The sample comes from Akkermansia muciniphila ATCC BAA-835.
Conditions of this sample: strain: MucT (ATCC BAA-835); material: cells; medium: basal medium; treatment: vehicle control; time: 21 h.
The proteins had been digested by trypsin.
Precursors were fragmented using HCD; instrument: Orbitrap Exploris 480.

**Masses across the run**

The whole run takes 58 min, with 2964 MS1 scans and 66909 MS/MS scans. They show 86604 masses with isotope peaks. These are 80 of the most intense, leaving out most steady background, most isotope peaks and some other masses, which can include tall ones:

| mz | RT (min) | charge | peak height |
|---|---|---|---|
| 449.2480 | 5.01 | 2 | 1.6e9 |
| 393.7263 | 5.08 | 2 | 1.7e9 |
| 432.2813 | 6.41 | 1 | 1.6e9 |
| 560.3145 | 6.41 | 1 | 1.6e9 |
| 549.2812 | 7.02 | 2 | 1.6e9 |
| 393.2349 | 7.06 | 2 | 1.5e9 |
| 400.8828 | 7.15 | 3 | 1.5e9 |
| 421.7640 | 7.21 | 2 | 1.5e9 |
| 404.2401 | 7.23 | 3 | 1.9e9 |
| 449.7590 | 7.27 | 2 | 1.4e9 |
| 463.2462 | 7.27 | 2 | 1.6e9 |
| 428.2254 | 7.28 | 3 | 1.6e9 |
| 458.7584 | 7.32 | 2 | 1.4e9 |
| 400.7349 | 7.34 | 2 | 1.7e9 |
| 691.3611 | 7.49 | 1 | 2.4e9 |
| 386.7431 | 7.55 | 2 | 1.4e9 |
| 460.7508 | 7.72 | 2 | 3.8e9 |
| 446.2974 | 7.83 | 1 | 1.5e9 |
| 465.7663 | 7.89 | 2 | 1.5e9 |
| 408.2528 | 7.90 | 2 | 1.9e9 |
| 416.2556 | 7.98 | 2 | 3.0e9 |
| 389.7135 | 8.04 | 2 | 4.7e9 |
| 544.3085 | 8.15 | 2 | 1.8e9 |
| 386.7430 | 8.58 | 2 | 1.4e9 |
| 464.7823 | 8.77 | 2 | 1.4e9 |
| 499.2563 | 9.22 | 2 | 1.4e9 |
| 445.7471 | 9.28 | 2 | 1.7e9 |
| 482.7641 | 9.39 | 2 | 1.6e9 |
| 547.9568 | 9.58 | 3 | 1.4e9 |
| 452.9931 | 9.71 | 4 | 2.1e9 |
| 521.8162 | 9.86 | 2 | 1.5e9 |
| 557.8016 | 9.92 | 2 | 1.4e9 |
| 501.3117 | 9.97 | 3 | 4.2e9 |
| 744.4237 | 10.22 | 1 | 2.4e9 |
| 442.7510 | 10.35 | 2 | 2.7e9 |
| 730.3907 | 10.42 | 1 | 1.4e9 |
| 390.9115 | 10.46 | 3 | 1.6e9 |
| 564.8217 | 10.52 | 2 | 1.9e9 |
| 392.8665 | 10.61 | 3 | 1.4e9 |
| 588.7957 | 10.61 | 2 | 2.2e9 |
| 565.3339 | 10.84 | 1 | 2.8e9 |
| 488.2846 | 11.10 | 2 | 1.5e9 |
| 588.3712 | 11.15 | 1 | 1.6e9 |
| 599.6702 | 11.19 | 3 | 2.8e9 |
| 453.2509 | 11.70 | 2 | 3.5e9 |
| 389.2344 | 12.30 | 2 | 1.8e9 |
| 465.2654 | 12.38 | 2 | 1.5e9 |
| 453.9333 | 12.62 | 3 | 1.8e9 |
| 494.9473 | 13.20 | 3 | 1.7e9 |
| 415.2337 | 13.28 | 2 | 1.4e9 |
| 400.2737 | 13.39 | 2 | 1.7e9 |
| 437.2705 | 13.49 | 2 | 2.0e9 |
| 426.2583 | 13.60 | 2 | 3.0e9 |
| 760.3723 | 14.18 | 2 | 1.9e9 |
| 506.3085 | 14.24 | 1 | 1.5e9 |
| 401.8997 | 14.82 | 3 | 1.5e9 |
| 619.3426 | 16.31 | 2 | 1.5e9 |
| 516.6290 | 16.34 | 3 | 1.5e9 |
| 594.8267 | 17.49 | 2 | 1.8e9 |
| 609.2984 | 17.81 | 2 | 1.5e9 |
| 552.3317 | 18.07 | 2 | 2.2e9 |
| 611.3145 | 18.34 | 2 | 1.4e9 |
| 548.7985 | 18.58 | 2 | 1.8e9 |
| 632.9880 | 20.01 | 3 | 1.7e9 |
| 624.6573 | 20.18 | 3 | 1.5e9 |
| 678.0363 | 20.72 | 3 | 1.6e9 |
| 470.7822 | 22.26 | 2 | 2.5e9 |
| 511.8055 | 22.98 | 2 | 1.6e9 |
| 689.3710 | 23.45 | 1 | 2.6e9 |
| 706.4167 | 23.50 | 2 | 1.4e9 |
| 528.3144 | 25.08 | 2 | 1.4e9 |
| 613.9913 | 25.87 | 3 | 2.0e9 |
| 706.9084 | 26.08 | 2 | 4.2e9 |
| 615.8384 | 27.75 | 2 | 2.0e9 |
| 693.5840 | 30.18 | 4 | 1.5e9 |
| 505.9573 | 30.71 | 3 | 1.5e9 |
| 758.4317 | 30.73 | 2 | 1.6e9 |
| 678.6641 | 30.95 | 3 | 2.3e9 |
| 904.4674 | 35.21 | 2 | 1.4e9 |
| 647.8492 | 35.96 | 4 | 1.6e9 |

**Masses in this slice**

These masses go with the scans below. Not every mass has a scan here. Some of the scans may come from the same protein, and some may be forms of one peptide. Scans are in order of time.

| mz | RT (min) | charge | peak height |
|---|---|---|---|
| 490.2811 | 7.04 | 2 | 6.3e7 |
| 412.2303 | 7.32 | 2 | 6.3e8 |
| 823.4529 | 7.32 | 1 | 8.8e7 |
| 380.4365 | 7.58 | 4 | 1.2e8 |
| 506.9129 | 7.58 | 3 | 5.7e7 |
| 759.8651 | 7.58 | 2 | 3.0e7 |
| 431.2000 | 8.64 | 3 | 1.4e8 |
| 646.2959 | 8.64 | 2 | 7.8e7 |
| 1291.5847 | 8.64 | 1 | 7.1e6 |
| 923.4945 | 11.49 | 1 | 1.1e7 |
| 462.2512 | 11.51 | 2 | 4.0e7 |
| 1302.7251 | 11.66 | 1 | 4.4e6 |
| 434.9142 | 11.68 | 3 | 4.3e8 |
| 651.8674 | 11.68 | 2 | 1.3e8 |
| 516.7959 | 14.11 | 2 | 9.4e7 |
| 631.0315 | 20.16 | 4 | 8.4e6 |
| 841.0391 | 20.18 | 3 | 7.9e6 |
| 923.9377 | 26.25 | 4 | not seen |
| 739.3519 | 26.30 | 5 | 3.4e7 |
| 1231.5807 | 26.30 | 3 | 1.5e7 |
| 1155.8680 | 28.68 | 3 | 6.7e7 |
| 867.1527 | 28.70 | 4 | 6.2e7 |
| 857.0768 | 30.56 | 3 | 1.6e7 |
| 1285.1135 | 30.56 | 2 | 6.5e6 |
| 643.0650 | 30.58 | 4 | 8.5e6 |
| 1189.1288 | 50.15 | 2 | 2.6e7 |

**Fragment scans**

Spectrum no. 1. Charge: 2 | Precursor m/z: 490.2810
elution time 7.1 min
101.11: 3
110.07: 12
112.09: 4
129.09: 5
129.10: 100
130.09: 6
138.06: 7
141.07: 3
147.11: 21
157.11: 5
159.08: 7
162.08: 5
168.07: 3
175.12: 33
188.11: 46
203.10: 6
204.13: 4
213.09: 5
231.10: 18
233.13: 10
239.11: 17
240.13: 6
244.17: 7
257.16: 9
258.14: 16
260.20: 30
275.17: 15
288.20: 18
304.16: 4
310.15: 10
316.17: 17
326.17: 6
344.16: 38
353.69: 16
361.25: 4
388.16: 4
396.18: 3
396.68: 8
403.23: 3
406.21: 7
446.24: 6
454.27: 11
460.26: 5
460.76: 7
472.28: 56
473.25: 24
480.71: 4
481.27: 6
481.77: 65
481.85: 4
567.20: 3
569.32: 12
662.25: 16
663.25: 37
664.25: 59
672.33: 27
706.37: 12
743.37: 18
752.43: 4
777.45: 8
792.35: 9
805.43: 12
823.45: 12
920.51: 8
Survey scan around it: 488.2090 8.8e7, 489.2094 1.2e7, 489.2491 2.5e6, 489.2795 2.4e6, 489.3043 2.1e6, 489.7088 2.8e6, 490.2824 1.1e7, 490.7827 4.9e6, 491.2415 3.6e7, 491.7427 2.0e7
Rank 1: RANINHVR, secure, 99%
What each peak is:
- precursor-NH3++, 481.77
- y(1), 175.12
- b(6)++, 353.69
- y(7), 823.45
- immonium H, 110.07
- b(6), 706.37
- b(5), 569.32
- b(7), 805.43
- y(2)-NH3, 257.16
- precursor-H2O++, 481.27
- y(1)-H2O, 157.11
- immonium R-NH3, 112.09
- y(6), 752.43
- b(7)++, 403.23

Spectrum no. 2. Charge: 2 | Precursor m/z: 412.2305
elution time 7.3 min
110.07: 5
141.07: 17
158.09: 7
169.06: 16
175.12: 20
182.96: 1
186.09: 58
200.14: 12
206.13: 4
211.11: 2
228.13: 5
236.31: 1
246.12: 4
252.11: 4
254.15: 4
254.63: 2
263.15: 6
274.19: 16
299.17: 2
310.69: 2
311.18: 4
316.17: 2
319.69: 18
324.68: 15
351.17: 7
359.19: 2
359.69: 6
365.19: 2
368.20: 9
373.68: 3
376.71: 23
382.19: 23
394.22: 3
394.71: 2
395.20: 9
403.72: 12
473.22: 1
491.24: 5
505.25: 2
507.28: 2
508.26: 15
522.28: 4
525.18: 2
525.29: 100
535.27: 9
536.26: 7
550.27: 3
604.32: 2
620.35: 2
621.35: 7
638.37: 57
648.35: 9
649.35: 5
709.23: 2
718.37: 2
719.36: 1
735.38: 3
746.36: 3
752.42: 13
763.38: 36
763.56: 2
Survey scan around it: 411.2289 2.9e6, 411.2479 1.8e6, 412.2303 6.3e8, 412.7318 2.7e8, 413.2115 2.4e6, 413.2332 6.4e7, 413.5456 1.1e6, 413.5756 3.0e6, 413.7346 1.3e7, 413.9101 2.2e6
Relative to scan 1, this peptide measures about 156.10 Da lighter. The peaks in common include that scan's y(1) and y(6). Shifted by that mass: scan 1's b(6) to 550.27 (b(5) here).
Rank 1: ANINHVR, secure, 99%
What each peak is:
- y(4), 525.29
- b(2), 186.09
- y(5), 638.37
- y(6)++, 376.71
- y(1), 175.12
- y(5)++, 319.69
- b(2)-NH3, 169.06
- y(2), 274.19
- y(4)-NH3, 508.26
- y(6), 752.42
- int(NI-CO), 200.14
- precursor-NH3++, 403.72
- b(4)-H2O, 395.20
- y(6)-NH3++, 368.20
- y(5)-NH3, 621.35
- a(2), 158.09
- y(4)++, 263.15
- immonium H, 110.07
- int(NI), 228.13
- y(5)-NH3++, 311.18
- int(NH), 252.11
- a(5), 522.28
- y(3)-NH3, 394.22
- b(5), 550.27
- b(6)-H2O++, 316.17
- int(INH), 365.19
- y(4)-H2O, 507.28
- b(3), 299.17
- y(4)-NH3++, 254.63

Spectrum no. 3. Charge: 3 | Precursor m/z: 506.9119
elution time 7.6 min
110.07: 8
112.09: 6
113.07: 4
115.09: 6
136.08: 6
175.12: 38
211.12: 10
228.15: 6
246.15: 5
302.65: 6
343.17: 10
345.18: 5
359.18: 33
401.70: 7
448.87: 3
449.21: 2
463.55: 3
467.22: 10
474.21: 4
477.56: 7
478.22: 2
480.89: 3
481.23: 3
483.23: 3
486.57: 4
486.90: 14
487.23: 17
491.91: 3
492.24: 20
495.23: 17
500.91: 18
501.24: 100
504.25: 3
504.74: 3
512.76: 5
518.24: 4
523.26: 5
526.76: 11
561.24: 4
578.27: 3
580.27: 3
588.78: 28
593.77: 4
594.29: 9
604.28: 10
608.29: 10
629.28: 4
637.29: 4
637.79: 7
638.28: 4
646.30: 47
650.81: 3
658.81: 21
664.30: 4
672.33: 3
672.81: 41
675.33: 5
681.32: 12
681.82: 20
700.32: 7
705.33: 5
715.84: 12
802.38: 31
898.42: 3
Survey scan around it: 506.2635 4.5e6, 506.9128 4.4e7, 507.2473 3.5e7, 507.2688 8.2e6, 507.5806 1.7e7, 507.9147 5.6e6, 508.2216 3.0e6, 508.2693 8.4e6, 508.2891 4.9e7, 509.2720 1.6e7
Rank 1: ARDMSRPTHYER, secure, 99%
What each peak is:
- precursor-NH3+++, 501.24
- y(10)++, 646.30
- b(11)++, 672.81
- y(1), 175.12
- b(6)++, 359.18
- y(6), 802.38
- y(9)++, 588.78
- precursor-H2O+++, 500.91
- y(11)-NH3++, 715.84
- b(9)++, 526.76
- b(2)-NH3, 211.12
- y(3), 467.22
- b(10)++, 608.29
- y(4), 604.28
- b(3), 343.17
- immonium H, 110.07
- b(6)-NH3, 700.32
- y(6)++, 401.70
- immonium R-NH3, 112.09
- y(4)++, 302.65
- b(2), 228.15
- immonium Y, 136.08
- y(8)++, 523.26
- y(5), 705.33
- b(5), 561.24
- b(4), 474.21
- y(10)-H2O++, 637.29
- b(11)-NH3++, 664.30
- b(9)-NH3++, 518.24
- y(11)+++, 483.23
- b(8)-NH3, 898.42
- y(9)-NH3++, 580.27
- y(3)-H2O, 449.21

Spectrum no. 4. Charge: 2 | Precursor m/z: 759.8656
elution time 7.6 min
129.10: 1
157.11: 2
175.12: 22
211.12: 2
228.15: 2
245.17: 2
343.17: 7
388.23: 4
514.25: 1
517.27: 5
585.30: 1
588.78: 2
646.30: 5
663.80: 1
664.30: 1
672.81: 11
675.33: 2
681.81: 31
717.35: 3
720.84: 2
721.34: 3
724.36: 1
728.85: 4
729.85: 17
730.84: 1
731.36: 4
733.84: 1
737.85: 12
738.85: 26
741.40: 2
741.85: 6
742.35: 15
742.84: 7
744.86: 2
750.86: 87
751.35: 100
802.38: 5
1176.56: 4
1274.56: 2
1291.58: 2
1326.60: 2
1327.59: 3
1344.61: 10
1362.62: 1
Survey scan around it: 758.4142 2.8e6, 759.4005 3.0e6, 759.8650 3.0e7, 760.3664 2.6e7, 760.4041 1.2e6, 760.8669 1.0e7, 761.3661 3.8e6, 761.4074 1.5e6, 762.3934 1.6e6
Same neutral mass as scan 3, in a different charge state and at about the same time. Recurring here: scan 3's b(2), b(3), b(11)++, y(1), y(6), y(9)++ and y(10)++.
Rank 1: ARDMSRPTHYER, probable, 90%
What each peak is:
- precursor-NH3++, 751.35
- precursor-H2O++, 750.86
- y(1), 175.12
- b(11)++, 672.81
- b(11), 1344.61
- b(3), 343.17
- y(10)++, 646.30
- y(6), 802.38
- y(9), 1176.56
- b(6), 717.35
- b(11)-NH3, 1327.59
- y(9)++, 588.78
- b(2)-NH3, 211.12
- b(11)-H2O, 1326.60
- y(10), 1291.58
- y(10)-NH3, 1274.56
- b(2), 228.15
- y(1)-H2O, 157.11
- b(11)-NH3++, 664.30
- b(11)-H2O++, 663.80
- y(8)-H2O++, 514.25

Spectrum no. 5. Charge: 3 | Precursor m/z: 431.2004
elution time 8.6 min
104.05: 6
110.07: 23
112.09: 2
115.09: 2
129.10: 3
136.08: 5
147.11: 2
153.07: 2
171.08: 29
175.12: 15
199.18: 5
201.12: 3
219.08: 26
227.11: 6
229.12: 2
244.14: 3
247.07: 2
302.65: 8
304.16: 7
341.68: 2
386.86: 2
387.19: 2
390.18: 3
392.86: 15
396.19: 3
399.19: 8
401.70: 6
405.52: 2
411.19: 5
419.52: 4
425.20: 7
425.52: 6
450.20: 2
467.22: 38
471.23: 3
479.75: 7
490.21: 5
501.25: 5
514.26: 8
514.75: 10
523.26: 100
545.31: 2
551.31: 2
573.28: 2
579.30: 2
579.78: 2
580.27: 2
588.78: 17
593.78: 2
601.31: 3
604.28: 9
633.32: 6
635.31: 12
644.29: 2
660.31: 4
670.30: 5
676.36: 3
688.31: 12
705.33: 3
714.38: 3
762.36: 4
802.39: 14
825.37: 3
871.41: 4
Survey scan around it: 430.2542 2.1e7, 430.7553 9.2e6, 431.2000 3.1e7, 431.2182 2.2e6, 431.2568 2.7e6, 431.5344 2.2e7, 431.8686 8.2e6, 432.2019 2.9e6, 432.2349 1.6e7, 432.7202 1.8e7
Against scan 3, the neutral mass is about 227.13 Da lighter. Shared peaks include that scan's y(3), y(4), y(4)++, y(5), y(6), y(6)++, y(8)++ and y(9)++. Shifted by that mass: scan 3's b(4) to 247.07 (b(2) here).
Rank 1: DMSRPTHYER, secure, 99%
What each peak is:
- y(8)++, 523.26
- y(3), 467.22
- a(2), 219.08
- immonium H, 110.07
- y(9)++, 588.78
- y(9)+++, 392.86
- y(1), 175.12
- y(6), 802.39
- b(6), 688.31
- y(8)-NH3++, 514.75
- y(4), 604.28
- y(8)-H2O++, 514.26
- y(4)++, 302.65
- precursor-H2O+++, 425.20
- y(2), 304.16
- y(7)++, 479.75
- y(6)++, 401.70
- immonium M, 104.05
- precursor-NH3+++, 425.52
- immonium Y, 136.08
- b(6)-H2O, 670.30
- b(4), 490.21
- a(6), 660.31
- y(7)-NH3++, 471.23
- int(SR), 244.14
- y(5), 705.33
- b(7), 825.37
- immonium R-NH3, 112.09
- b(2), 247.07
- y(9)-NH3++, 580.27
- y(3)-NH3, 450.20
- y(9)-H2O++, 579.78

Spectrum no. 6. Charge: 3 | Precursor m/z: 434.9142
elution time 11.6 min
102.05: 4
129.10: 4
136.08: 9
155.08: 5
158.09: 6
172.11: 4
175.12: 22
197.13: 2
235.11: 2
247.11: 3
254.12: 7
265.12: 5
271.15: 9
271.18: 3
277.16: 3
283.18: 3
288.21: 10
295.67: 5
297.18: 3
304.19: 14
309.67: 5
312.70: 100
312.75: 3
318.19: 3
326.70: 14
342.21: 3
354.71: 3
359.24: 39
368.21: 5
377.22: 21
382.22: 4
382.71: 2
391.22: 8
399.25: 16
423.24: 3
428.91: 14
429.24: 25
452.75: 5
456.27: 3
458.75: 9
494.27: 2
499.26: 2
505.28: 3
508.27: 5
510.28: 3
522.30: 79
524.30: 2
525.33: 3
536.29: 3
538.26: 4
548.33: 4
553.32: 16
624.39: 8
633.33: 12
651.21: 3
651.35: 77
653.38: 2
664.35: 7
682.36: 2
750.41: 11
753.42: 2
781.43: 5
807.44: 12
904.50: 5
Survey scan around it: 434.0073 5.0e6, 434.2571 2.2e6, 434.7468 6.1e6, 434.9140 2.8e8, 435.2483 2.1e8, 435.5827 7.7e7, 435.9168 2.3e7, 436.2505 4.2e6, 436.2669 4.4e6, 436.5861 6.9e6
Rank 1: NRKPGVEYALR, secure, 99%
What each peak is:
- y(4), 522.30
- y(5), 651.35
- y(3), 359.24
- precursor-NH3+++, 429.24
- y(1), 175.12
- b(3), 399.25
- b(5), 553.32
- b(6)++, 326.70
- precursor-H2O+++, 428.91
- y(7), 807.44
- y(5)-H2O, 633.33
- y(6), 750.41
- y(2), 288.21
- b(2), 271.15
- immonium Y, 136.08
- b(7)++, 391.22
- b(2)-NH3, 254.12
- y(1)-NH3, 158.09
- b(7), 781.43
- y(8), 904.50
- int(PG), 155.08
- b(9)++, 508.27
- y(8)++, 452.75
- b(3)-NH3, 382.22
- immonium E, 102.05
- y(2)-NH3, 271.18
- b(5)-NH3, 536.29
- a(5), 525.33
- y(3)-NH3, 342.21
- b(6)-NH3++, 318.19
- y(4)-NH3, 505.28
- b(5)++, 277.16
- b(7)-NH3++, 382.71
- b(9)-H2O++, 499.26
- int(YA), 235.11

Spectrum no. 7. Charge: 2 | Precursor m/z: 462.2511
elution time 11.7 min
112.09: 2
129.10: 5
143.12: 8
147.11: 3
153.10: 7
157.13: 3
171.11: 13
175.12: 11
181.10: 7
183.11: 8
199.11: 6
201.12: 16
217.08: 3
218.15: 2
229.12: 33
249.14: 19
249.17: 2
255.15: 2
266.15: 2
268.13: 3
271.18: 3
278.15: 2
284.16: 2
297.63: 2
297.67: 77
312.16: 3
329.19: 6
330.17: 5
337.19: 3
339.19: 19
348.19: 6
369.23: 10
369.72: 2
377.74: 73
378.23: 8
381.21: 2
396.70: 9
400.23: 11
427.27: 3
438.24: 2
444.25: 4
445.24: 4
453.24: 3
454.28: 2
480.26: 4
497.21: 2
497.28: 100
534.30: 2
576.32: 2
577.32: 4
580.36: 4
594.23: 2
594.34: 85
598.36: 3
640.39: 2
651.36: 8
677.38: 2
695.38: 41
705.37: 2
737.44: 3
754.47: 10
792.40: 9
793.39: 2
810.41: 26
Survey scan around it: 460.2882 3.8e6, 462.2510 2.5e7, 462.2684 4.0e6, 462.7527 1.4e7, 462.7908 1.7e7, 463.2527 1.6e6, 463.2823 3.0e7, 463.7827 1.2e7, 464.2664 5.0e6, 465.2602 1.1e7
Rank 1: LDTPPAGPR, secure, 99%
What each peak is:
- y(5), 497.28
- y(6), 594.34
- y(6)++, 297.67
- y(7), 695.38
- b(2), 229.12
- y(8), 810.41
- y(7)-H2O++, 339.19
- y(5)++, 249.14
- a(2), 201.12
- int(TP-CO), 171.11
- y(1), 175.12
- y(4), 400.23
- y(8)-H2O, 792.40
- y(8)-H2O++, 396.70
- int(TP-H2O), 181.10
- int(TP), 199.11
- y(3), 329.19
- y(7)++, 348.19
- b(3), 330.17
- b(3)-H2O, 312.16
- int(DT), 217.08
- precursor-H2O++, 453.24
- y(7)-H2O, 677.38
- y(2)-NH3, 255.15
- int(PPA), 266.15
- y(8)-NH3, 793.39
- immonium R-NH3, 112.09

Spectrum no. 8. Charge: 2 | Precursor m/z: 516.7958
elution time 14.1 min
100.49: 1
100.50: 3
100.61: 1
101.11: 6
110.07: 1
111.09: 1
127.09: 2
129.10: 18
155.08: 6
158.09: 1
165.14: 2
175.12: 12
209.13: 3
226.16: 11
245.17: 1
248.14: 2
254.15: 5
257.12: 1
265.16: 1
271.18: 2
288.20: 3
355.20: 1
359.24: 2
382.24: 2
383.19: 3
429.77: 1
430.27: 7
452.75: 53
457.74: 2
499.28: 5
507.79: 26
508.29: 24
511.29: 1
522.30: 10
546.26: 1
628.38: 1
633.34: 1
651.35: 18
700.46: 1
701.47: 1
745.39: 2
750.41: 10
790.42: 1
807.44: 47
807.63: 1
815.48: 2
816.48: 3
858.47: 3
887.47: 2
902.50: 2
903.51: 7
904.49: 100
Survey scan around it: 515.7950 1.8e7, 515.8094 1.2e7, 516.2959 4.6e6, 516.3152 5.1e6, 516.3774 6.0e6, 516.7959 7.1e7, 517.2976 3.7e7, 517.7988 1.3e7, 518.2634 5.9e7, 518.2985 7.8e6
Against scan 6, the neutral mass is about 270.14 Da lighter. Shared peaks include that scan's y(2), y(3), y(4), y(5), y(6), y(7), y(8) and y(8)++. Shifted by that mass: that scan's b(7) to 511.29 (b(5) here).
Rank 1: KPGVEYALR, secure, 99%
What each peak is:
- y(8), 904.49
- y(8)++, 452.75
- y(7), 807.44
- precursor-H2O++, 507.79
- precursor-NH3++, 508.29
- y(5), 651.35
- y(1), 175.12
- b(2), 226.16
- y(4), 522.30
- y(6), 750.41
- a(1), 101.11
- int(PG), 155.08
- int(PGV), 254.15
- int(PGVE), 383.19
- y(2), 288.20
- b(8), 858.47
- b(2)-NH3, 209.13
- b(4), 382.24
- y(8)-NH3, 887.47
- b(7), 745.39
- y(2)-NH3, 271.18
- y(3), 359.24
- int(PG-CO), 127.09
- b(5), 511.29
- y(5)-H2O, 633.34
- b(3)-H2O, 265.16
- y(1)-NH3, 158.09

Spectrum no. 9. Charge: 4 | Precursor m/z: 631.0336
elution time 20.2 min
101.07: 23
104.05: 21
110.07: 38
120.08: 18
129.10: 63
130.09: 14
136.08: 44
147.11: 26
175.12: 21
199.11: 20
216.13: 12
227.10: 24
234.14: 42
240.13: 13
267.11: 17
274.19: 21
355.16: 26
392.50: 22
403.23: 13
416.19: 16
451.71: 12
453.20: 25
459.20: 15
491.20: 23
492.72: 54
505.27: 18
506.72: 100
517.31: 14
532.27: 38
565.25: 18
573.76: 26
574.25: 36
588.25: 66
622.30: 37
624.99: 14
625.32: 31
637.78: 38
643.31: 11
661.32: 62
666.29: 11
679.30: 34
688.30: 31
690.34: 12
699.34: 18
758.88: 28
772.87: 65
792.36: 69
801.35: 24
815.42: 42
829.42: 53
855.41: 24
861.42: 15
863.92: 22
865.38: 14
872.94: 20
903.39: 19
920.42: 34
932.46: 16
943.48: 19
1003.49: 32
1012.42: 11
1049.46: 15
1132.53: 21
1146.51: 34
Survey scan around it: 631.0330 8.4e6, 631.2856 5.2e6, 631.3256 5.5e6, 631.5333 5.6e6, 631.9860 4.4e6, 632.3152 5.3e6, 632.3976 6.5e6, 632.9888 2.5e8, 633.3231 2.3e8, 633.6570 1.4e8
Rank 1: HESHPETGHYVTPEQMEEEVR, secure, 99%
What each peak is:
- b(9)++, 506.72
- y(6), 792.36
- y(5), 661.32
- immonium Y, 136.08
- immonium H, 110.07
- y(4), 532.27
- b(11)++, 637.78
- b(12)-H2O++, 679.30
- y(7), 920.42
- y(9), 1146.51
- b(12)++, 688.30
- y(9)++, 573.76
- int(PEQ), 355.16
- int(PE), 227.10
- b(14)++, 801.35
- immonium Q, 101.07
- b(4), 491.20
- b(10)+++, 392.50
- y(1), 175.12
- immonium M, 104.05
- y(2), 274.19
- int(TP), 199.11
- y(7)-NH3, 903.39
- y(9)-NH3++, 565.25
- b(2), 267.11
- b(12)+++, 459.20
- y(8), 1049.46
- b(15)++, 865.38
- y(3), 403.23
- y(7)-H2O++, 451.71
- y(5)-H2O, 643.31
- b(9), 1012.42
Another precursor seems to contribute: GVPMHKALANEIKEAANNQGSSVR, 4+, precursor 631.08. Ions: y(5) 505.27, y(8) 861.42, y(9) 932.46, y(10) 1003.49, y(11) 1132.53

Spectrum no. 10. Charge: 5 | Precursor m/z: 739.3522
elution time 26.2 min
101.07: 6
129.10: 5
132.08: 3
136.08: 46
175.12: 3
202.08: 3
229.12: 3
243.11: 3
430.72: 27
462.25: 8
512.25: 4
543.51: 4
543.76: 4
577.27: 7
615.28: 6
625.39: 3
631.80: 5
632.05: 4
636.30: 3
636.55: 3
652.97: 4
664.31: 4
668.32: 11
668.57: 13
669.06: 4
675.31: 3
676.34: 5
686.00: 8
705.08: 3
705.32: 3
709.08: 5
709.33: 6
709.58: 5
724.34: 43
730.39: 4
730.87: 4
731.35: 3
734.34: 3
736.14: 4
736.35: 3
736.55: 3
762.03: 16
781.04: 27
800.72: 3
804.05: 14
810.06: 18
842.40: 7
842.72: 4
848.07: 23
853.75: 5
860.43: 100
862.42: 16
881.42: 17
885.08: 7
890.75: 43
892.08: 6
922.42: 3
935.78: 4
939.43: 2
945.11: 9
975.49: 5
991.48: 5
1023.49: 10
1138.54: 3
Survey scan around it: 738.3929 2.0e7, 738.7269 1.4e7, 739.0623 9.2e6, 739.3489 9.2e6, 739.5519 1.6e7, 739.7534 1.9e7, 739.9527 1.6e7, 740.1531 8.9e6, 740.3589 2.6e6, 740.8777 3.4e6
Rank 1: ARDMSRPTHYERNNDIVDLGSNQYPSVDWTR, probable, 90%
What each peak is:
- y(7), 860.43
- immonium Y, 136.08
- b(23)+++, 890.75
- b(18)+++, 724.34
- y(7)++, 430.72
- b(20)+++, 781.04
- b(22)+++, 848.07
- b(21)+++, 810.06
- b(19)+++, 762.03
- y(8), 1023.49
- b(24)+++, 945.11
- y(3), 462.25
- b(17)+++, 686.00
- y(4), 577.27
- immonium Q, 101.07
- b(15)+++, 615.28
- y(5), 676.34
- b(16)+++, 652.97
- y(8)++, 512.25
- b(15)++, 922.42
- int(NQ), 243.11
- y(1), 175.12
- int(SN), 202.08
- y(12)++, 705.32
- int(DI), 229.12

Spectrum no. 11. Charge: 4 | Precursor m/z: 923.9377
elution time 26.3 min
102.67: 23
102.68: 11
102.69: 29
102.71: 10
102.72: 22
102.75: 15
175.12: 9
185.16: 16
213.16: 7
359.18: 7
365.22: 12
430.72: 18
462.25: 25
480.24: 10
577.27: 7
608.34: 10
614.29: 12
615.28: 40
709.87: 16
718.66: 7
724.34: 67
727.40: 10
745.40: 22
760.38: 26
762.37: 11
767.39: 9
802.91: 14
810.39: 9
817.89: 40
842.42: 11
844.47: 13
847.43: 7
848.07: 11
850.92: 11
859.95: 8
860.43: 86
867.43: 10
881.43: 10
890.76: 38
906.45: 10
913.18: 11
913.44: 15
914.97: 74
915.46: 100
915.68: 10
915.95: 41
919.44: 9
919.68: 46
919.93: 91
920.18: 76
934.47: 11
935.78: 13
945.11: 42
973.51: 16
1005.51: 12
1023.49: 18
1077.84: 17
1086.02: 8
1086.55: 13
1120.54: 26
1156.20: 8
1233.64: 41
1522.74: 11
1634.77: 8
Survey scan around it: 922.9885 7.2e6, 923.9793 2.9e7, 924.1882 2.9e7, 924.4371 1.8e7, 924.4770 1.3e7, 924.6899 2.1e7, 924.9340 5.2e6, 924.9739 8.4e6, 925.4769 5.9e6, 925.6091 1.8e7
Same neutral mass as scan 10, at another charge and at about the same time. Recurring here: that scan's b(23)+++, b(24)+++, y(1), y(3), y(4), y(7), y(7)++ and y(8).
Rank 1: ARDMSRPTHYERNNDIVDLGSNQYPSVDWTR, probable, 90%
What each peak is:
- b(8), 915.46
- precursor-NH3++++ iso1, 919.93
- y(7), 860.43
- precursor-NH3++++ iso2, 920.18
- b(18)+++, 724.34
- precursor-NH3++++, 919.68
- b(24)+++, 945.11
- b(15)+++, 615.28
- b(23)+++, 890.76
- y(3), 462.25
- y(8), 1023.49
- y(7)++, 430.72
- b(28)+++, 1077.84
- y(7)-H2O, 842.42
- y(13), 1522.74
- b(22)+++, 848.07
- y(1), 175.12
- y(14)-H2O++, 810.39
- precursor-H2O++++, 919.44
- b(18)++, 1086.02
- b(6)++, 359.18
- y(4), 577.27
Another precursor seems to contribute: LVDNGDFLEVHKDFAK, 2+, precursor 923.98. Ions: b(2) 213.16, y(3) 365.22, y(4) 480.24, y(5) 608.34, y(6) 745.40, y(7) 844.47, y(8) 973.51

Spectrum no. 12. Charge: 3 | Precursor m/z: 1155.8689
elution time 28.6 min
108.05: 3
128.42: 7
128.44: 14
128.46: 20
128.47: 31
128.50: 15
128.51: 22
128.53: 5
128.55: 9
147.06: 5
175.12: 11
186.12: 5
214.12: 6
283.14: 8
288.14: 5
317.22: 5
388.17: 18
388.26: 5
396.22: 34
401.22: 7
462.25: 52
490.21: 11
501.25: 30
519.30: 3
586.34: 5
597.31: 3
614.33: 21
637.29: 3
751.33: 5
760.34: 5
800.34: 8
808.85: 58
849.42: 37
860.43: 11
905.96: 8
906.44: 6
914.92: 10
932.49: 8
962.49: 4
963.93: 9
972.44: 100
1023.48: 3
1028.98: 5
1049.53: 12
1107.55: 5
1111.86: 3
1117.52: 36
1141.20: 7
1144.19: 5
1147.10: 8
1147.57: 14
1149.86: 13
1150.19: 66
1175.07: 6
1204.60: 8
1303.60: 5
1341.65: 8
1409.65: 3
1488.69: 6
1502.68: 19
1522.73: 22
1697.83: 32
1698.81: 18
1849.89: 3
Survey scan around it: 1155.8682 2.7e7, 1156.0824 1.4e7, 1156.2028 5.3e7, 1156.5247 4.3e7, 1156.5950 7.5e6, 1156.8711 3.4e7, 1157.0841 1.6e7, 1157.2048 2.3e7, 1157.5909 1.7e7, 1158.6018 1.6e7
Against scan 11, the neutral mass is about 227.14 Da lighter. The peaks in common include scan 11's y(1), y(3), y(7), y(8) and y(13). Moved by the same mass, divided by the ion's charge: that scan's b(18)++ to 972.44 (b(16)++ here).
Rank 1: DMSRPTHYERNNDIVDLGSNQYPSVDWTR, probable, 90%
What each peak is:
- b(16)++, 972.44
- precursor-NH3+++, 1150.19
- b(13)++, 808.85
- y(3), 462.25
- y(28)+++, 1117.52
- y(13), 1522.73
- b(26)++, 1502.68
- precursor-H2O+++, 1149.86
- y(1), 175.12
- y(7), 860.43
- b(4), 490.21
- b(15)++, 914.92
- b(16)-NH3++, 963.93
- b(13)-NH3++, 800.34
- y(25)++, 1488.69
- y(20)++, 1175.07
- b(12)++, 751.33
- b(22)++, 1303.60
- b(17)++, 1028.98
- y(8), 1023.48
- b(10)++, 637.29
- y(12), 1409.65

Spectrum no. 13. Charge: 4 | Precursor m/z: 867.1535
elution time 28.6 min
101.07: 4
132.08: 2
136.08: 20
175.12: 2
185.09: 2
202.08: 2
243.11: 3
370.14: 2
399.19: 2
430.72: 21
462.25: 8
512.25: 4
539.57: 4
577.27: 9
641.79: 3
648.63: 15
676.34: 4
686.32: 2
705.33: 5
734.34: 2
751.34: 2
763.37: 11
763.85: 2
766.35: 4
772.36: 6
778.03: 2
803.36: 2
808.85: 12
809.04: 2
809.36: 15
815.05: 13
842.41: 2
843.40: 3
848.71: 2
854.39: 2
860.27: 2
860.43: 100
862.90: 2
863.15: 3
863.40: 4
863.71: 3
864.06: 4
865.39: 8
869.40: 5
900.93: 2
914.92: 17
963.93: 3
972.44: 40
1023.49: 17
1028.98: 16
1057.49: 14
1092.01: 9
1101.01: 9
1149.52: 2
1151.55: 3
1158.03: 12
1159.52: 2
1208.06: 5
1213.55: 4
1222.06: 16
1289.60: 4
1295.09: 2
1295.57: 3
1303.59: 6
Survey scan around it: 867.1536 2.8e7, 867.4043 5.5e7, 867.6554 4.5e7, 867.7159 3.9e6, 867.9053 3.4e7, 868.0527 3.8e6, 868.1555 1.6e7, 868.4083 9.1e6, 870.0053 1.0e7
The same neutral mass as scan 12, at another charge and at about the same time. Recurring here: scan 12's b(15)++, b(16)++, b(17)++, b(22)++, y(1), y(3), y(7) and y(8).
Rank 1: DMSRPTHYERNNDIVDLGSNQYPSVDWTR, secure, 99%
What each peak is:
- y(7), 860.43
- b(16)++, 972.44
- y(7)++, 430.72
- immonium Y, 136.08
- y(8), 1023.49
- b(15)++, 914.92
- b(21)++, 1222.06
- b(17)++, 1028.98
- b(16)+++, 648.63
- b(13)++ iso1, 809.36
- b(18)++, 1057.49
- b(21)+++, 815.05
- b(13)++, 808.85
- b(20)++, 1158.03
- y(6), 763.37
- b(19)++, 1101.01
- y(4), 577.27
- b(19)-H2O++, 1092.01
- b(14)++, 865.39
- y(3), 462.25
- b(22)++, 1303.59
- b(20)+++, 772.36
- b(22)+++, 869.40
- y(12)++, 705.33
- precursor-NH3++++ iso2, 863.40
- y(5), 676.34
- immonium Q, 101.07
- y(8)++, 512.25
- b(21)-NH3++, 1213.55
- b(13)+++, 539.57
- int(NQ), 243.11
- precursor-NH3++++ iso1, 863.15
- y(9), 1151.55
- y(7)-NH3, 843.40
- b(16)-NH3++, 963.93
- b(20)-NH3++, 1149.52
- y(1), 175.12
- b(17)+++, 686.32
- precursor-NH3++++, 862.90
- y(7)-H2O, 842.41
- b(12)++, 751.34
- int(PSVD), 399.19
- int(SN), 202.08
- b(19)+++, 734.34
- int(PS), 185.09

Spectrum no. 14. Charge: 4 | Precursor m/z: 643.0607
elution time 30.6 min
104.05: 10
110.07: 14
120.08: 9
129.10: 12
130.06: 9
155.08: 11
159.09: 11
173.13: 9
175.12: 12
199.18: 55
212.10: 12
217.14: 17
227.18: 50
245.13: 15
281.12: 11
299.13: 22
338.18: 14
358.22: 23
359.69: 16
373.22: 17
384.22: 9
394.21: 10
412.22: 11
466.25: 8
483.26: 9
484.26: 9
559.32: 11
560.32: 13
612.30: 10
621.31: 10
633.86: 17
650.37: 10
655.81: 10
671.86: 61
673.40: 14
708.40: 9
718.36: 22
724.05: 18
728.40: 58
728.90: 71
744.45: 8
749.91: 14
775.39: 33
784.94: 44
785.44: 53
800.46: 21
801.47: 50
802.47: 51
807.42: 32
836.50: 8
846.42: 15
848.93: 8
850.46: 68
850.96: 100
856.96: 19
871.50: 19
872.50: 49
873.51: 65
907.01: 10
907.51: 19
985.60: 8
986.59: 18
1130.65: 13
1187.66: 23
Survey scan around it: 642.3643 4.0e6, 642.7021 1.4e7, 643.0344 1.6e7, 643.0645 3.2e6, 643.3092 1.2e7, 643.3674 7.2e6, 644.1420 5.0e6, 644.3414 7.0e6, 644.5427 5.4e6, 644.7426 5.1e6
Rank 1: NKNHPCVIMWSLGNEAGPGQNFR, probable, 90%
What each peak is:
- y(7), 775.39
- y(6), 718.36
- y(6)++, 359.69
- y(8), 846.42
- immonium H, 110.07
- y(1), 175.12
- immonium W, 159.09
- y(5), 621.31
- immonium M, 104.05
- b(11)++, 655.81
- immonium F, 120.08

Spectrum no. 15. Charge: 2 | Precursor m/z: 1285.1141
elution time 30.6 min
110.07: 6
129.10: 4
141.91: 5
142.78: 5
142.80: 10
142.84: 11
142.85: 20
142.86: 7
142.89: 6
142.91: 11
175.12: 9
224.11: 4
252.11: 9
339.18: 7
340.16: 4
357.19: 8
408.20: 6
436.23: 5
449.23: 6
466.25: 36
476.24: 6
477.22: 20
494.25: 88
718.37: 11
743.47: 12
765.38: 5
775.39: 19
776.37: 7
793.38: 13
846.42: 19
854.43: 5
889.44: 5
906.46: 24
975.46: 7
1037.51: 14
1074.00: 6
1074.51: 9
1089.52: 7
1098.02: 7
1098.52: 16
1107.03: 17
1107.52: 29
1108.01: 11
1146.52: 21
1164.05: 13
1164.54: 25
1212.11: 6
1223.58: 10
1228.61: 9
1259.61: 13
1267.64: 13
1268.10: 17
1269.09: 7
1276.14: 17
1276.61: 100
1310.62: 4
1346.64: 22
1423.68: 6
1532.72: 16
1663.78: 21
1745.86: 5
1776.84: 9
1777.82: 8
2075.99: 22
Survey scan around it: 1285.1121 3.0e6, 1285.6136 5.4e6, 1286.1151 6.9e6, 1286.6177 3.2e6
Same neutral mass as scan 14, in a different charge state and at about the same time. The peaks in common include that scan's y(1), y(6), y(7) and y(8).
Rank 1: NKNHPCVIMWSLGNEAGPGQNFR, secure, 99%
What each peak is:
- precursor-NH3++, 1276.61
- b(4), 494.25
- a(4), 466.25
- y(20)++ iso1, 1107.52
- y(21)++ iso1, 1164.54
- b(8), 906.46
- y(13), 1346.64
- y(19), 2075.99
- y(15), 1663.78
- y(11), 1146.52
- b(4)-NH3, 477.22
- y(8), 846.42
- y(7), 775.39
- y(20)++, 1107.03
- y(20)-NH3++, 1098.52
- y(14), 1532.72
- b(9), 1037.51
- b(7), 793.38
- y(12), 1259.61
- y(21)++, 1164.05
- y(6), 718.37
- b(10), 1223.58
- y(1), 175.12
- y(16), 1776.84
- int(NH), 252.11
- b(3), 357.19
- b(16)-NH3, 1777.82
- y(10), 1089.52
- b(3)-H2O, 339.18
- y(20)-H2O++, 1098.02
- y(9), 975.46
- b(12), 1423.68
- b(4)-H2O, 476.24
- immonium H, 110.07
- b(8)-NH3, 889.44
- y(3), 436.23
- a(7), 765.38
- b(11), 1310.62
- b(3)-NH3, 340.16
- int(NH-CO), 224.11

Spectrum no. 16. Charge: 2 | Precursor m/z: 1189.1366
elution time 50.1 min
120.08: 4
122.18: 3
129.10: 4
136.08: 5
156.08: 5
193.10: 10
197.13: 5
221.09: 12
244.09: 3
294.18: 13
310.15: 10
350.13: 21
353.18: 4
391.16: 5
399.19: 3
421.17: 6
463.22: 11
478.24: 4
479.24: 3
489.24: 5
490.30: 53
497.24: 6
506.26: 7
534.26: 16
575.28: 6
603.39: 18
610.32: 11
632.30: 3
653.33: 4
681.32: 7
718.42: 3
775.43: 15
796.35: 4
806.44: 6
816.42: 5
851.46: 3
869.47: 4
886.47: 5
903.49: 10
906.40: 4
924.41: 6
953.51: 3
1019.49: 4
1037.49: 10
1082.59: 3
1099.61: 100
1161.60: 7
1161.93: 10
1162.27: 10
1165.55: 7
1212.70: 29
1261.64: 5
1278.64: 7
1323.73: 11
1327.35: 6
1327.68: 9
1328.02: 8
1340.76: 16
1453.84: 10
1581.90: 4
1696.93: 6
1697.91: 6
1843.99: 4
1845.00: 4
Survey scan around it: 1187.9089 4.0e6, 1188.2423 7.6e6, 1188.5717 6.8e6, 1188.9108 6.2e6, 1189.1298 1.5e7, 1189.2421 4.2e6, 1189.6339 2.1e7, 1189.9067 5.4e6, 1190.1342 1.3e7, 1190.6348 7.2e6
Rank 1: GYELAFDQLQLPVQGDLPVFK, probable, 90%
What each peak is:
- y(10), 1099.61
- y(4), 490.30
- y(11), 1212.70
- b(3), 350.13
- y(5), 603.39
- y(12), 1340.76
- b(5), 534.26
- y(7), 775.43
- y(2), 294.18
- b(2), 221.09
- y(12)-NH3, 1323.73
- int(PVQGDL), 610.32
- b(4), 463.22
- b(9), 1037.49
- y(8), 903.49
- y(13), 1453.84
- a(2), 193.10
- b(11), 1278.64
- a(5), 506.26
- b(6), 681.32
- b(10), 1165.55
- b(8), 924.41
- int(PVQGD), 497.24
- y(15), 1696.93
- y(8)-NH3, 886.47
- immonium Y, 136.08
- int(FDQ), 391.16
- int(PV), 197.13
- y(16) iso1, 1845.00
- b(8)-H2O, 906.40
- immonium F, 120.08
- b(9)-H2O, 1019.49
- a(6), 653.33
- y(1)-H2O, 129.10
- b(7), 796.35
- y(14), 1581.90
- y(16), 1843.99
- y(6), 718.42
- int(DQ), 244.09
- y(10)-NH3, 1082.59

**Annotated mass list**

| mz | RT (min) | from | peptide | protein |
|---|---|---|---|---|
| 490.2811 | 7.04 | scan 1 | RANINHVR | beta-galactosidase (B2UQC2) |
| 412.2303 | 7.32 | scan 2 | ANINHVR | beta-galactosidase (B2UQC2) |
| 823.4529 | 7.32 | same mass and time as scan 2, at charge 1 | ANINHVR | beta-galactosidase (B2UQC2) |
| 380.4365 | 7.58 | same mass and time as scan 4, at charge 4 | ARDMSRPTHYER | beta-galactosidase (B2UQC2) |
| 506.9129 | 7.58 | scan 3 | ARDMSRPTHYER | beta-galactosidase (B2UQC2) |
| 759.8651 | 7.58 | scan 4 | ARDMSRPTHYER | beta-galactosidase (B2UQC2) |
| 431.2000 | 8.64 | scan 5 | DMSRPTHYER | beta-galactosidase (B2UQC2) |
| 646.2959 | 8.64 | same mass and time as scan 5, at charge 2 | DMSRPTHYER | beta-galactosidase (B2UQC2) |
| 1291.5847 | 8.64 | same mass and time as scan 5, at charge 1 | DMSRPTHYER | beta-galactosidase (B2UQC2) |
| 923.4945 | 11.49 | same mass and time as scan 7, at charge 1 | LDTPPAGPR | beta-galactosidase (B2UQC2) |
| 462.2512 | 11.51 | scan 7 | LDTPPAGPR | beta-galactosidase (B2UQC2) |
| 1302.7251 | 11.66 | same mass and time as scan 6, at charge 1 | NRKPGVEYALR | beta-galactosidase (B2UQC2) |
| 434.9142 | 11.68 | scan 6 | NRKPGVEYALR | beta-galactosidase (B2UQC2) |
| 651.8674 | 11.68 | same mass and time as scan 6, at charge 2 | NRKPGVEYALR | beta-galactosidase (B2UQC2) |
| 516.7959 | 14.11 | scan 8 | KPGVEYALR | beta-galactosidase (B2UQC2) |
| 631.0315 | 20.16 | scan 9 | HESHPETGHYVTPEQMEEEVR | beta-galactosidase (B2UQC2) |
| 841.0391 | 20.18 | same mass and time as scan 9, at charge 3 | HESHPETGHYVTPEQMEEEVR | beta-galactosidase (B2UQC2) |
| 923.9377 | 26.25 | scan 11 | ARDMSRPTHYERNNDIVDLGSNQYPSVDWTR | beta-galactosidase (B2UQC2) |
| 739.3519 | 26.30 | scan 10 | ARDMSRPTHYERNNDIVDLGSNQYPSVDWTR | beta-galactosidase (B2UQC2) |
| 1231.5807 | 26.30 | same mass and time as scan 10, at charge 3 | ARDMSRPTHYERNNDIVDLGSNQYPSVDWTR | beta-galactosidase (B2UQC2) |
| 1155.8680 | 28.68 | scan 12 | DMSRPTHYERNNDIVDLGSNQYPSVDWTR | beta-galactosidase (B2UQC2) |
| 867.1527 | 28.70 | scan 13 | DMSRPTHYERNNDIVDLGSNQYPSVDWTR | beta-galactosidase (B2UQC2) |
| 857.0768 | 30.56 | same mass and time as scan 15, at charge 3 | NKNHPCVIMWSLGNEAGPGQNFR | beta-galactosidase (B2UQC2) |
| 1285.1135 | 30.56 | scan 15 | NKNHPCVIMWSLGNEAGPGQNFR | beta-galactosidase (B2UQC2) |
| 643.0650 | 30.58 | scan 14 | NKNHPCVIMWSLGNEAGPGQNFR | beta-galactosidase (B2UQC2) |
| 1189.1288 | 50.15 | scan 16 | GYELAFDQLQLPVQGDLPVFK | beta-galactosidase (B2UQC2) |

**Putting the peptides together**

- Scans 1, 2, 3, 4, 5, 6, 7, 8, 9, 10, 11, 12, 13, 14, 15 and 16: 12 peptides of beta-galactosidase (Amuc_0824, B2UQC2). These scans cover residues 422-442, 446-453, 513-535, 543-573, 721-729, 744-754 and 769-789 of its 1264 residues.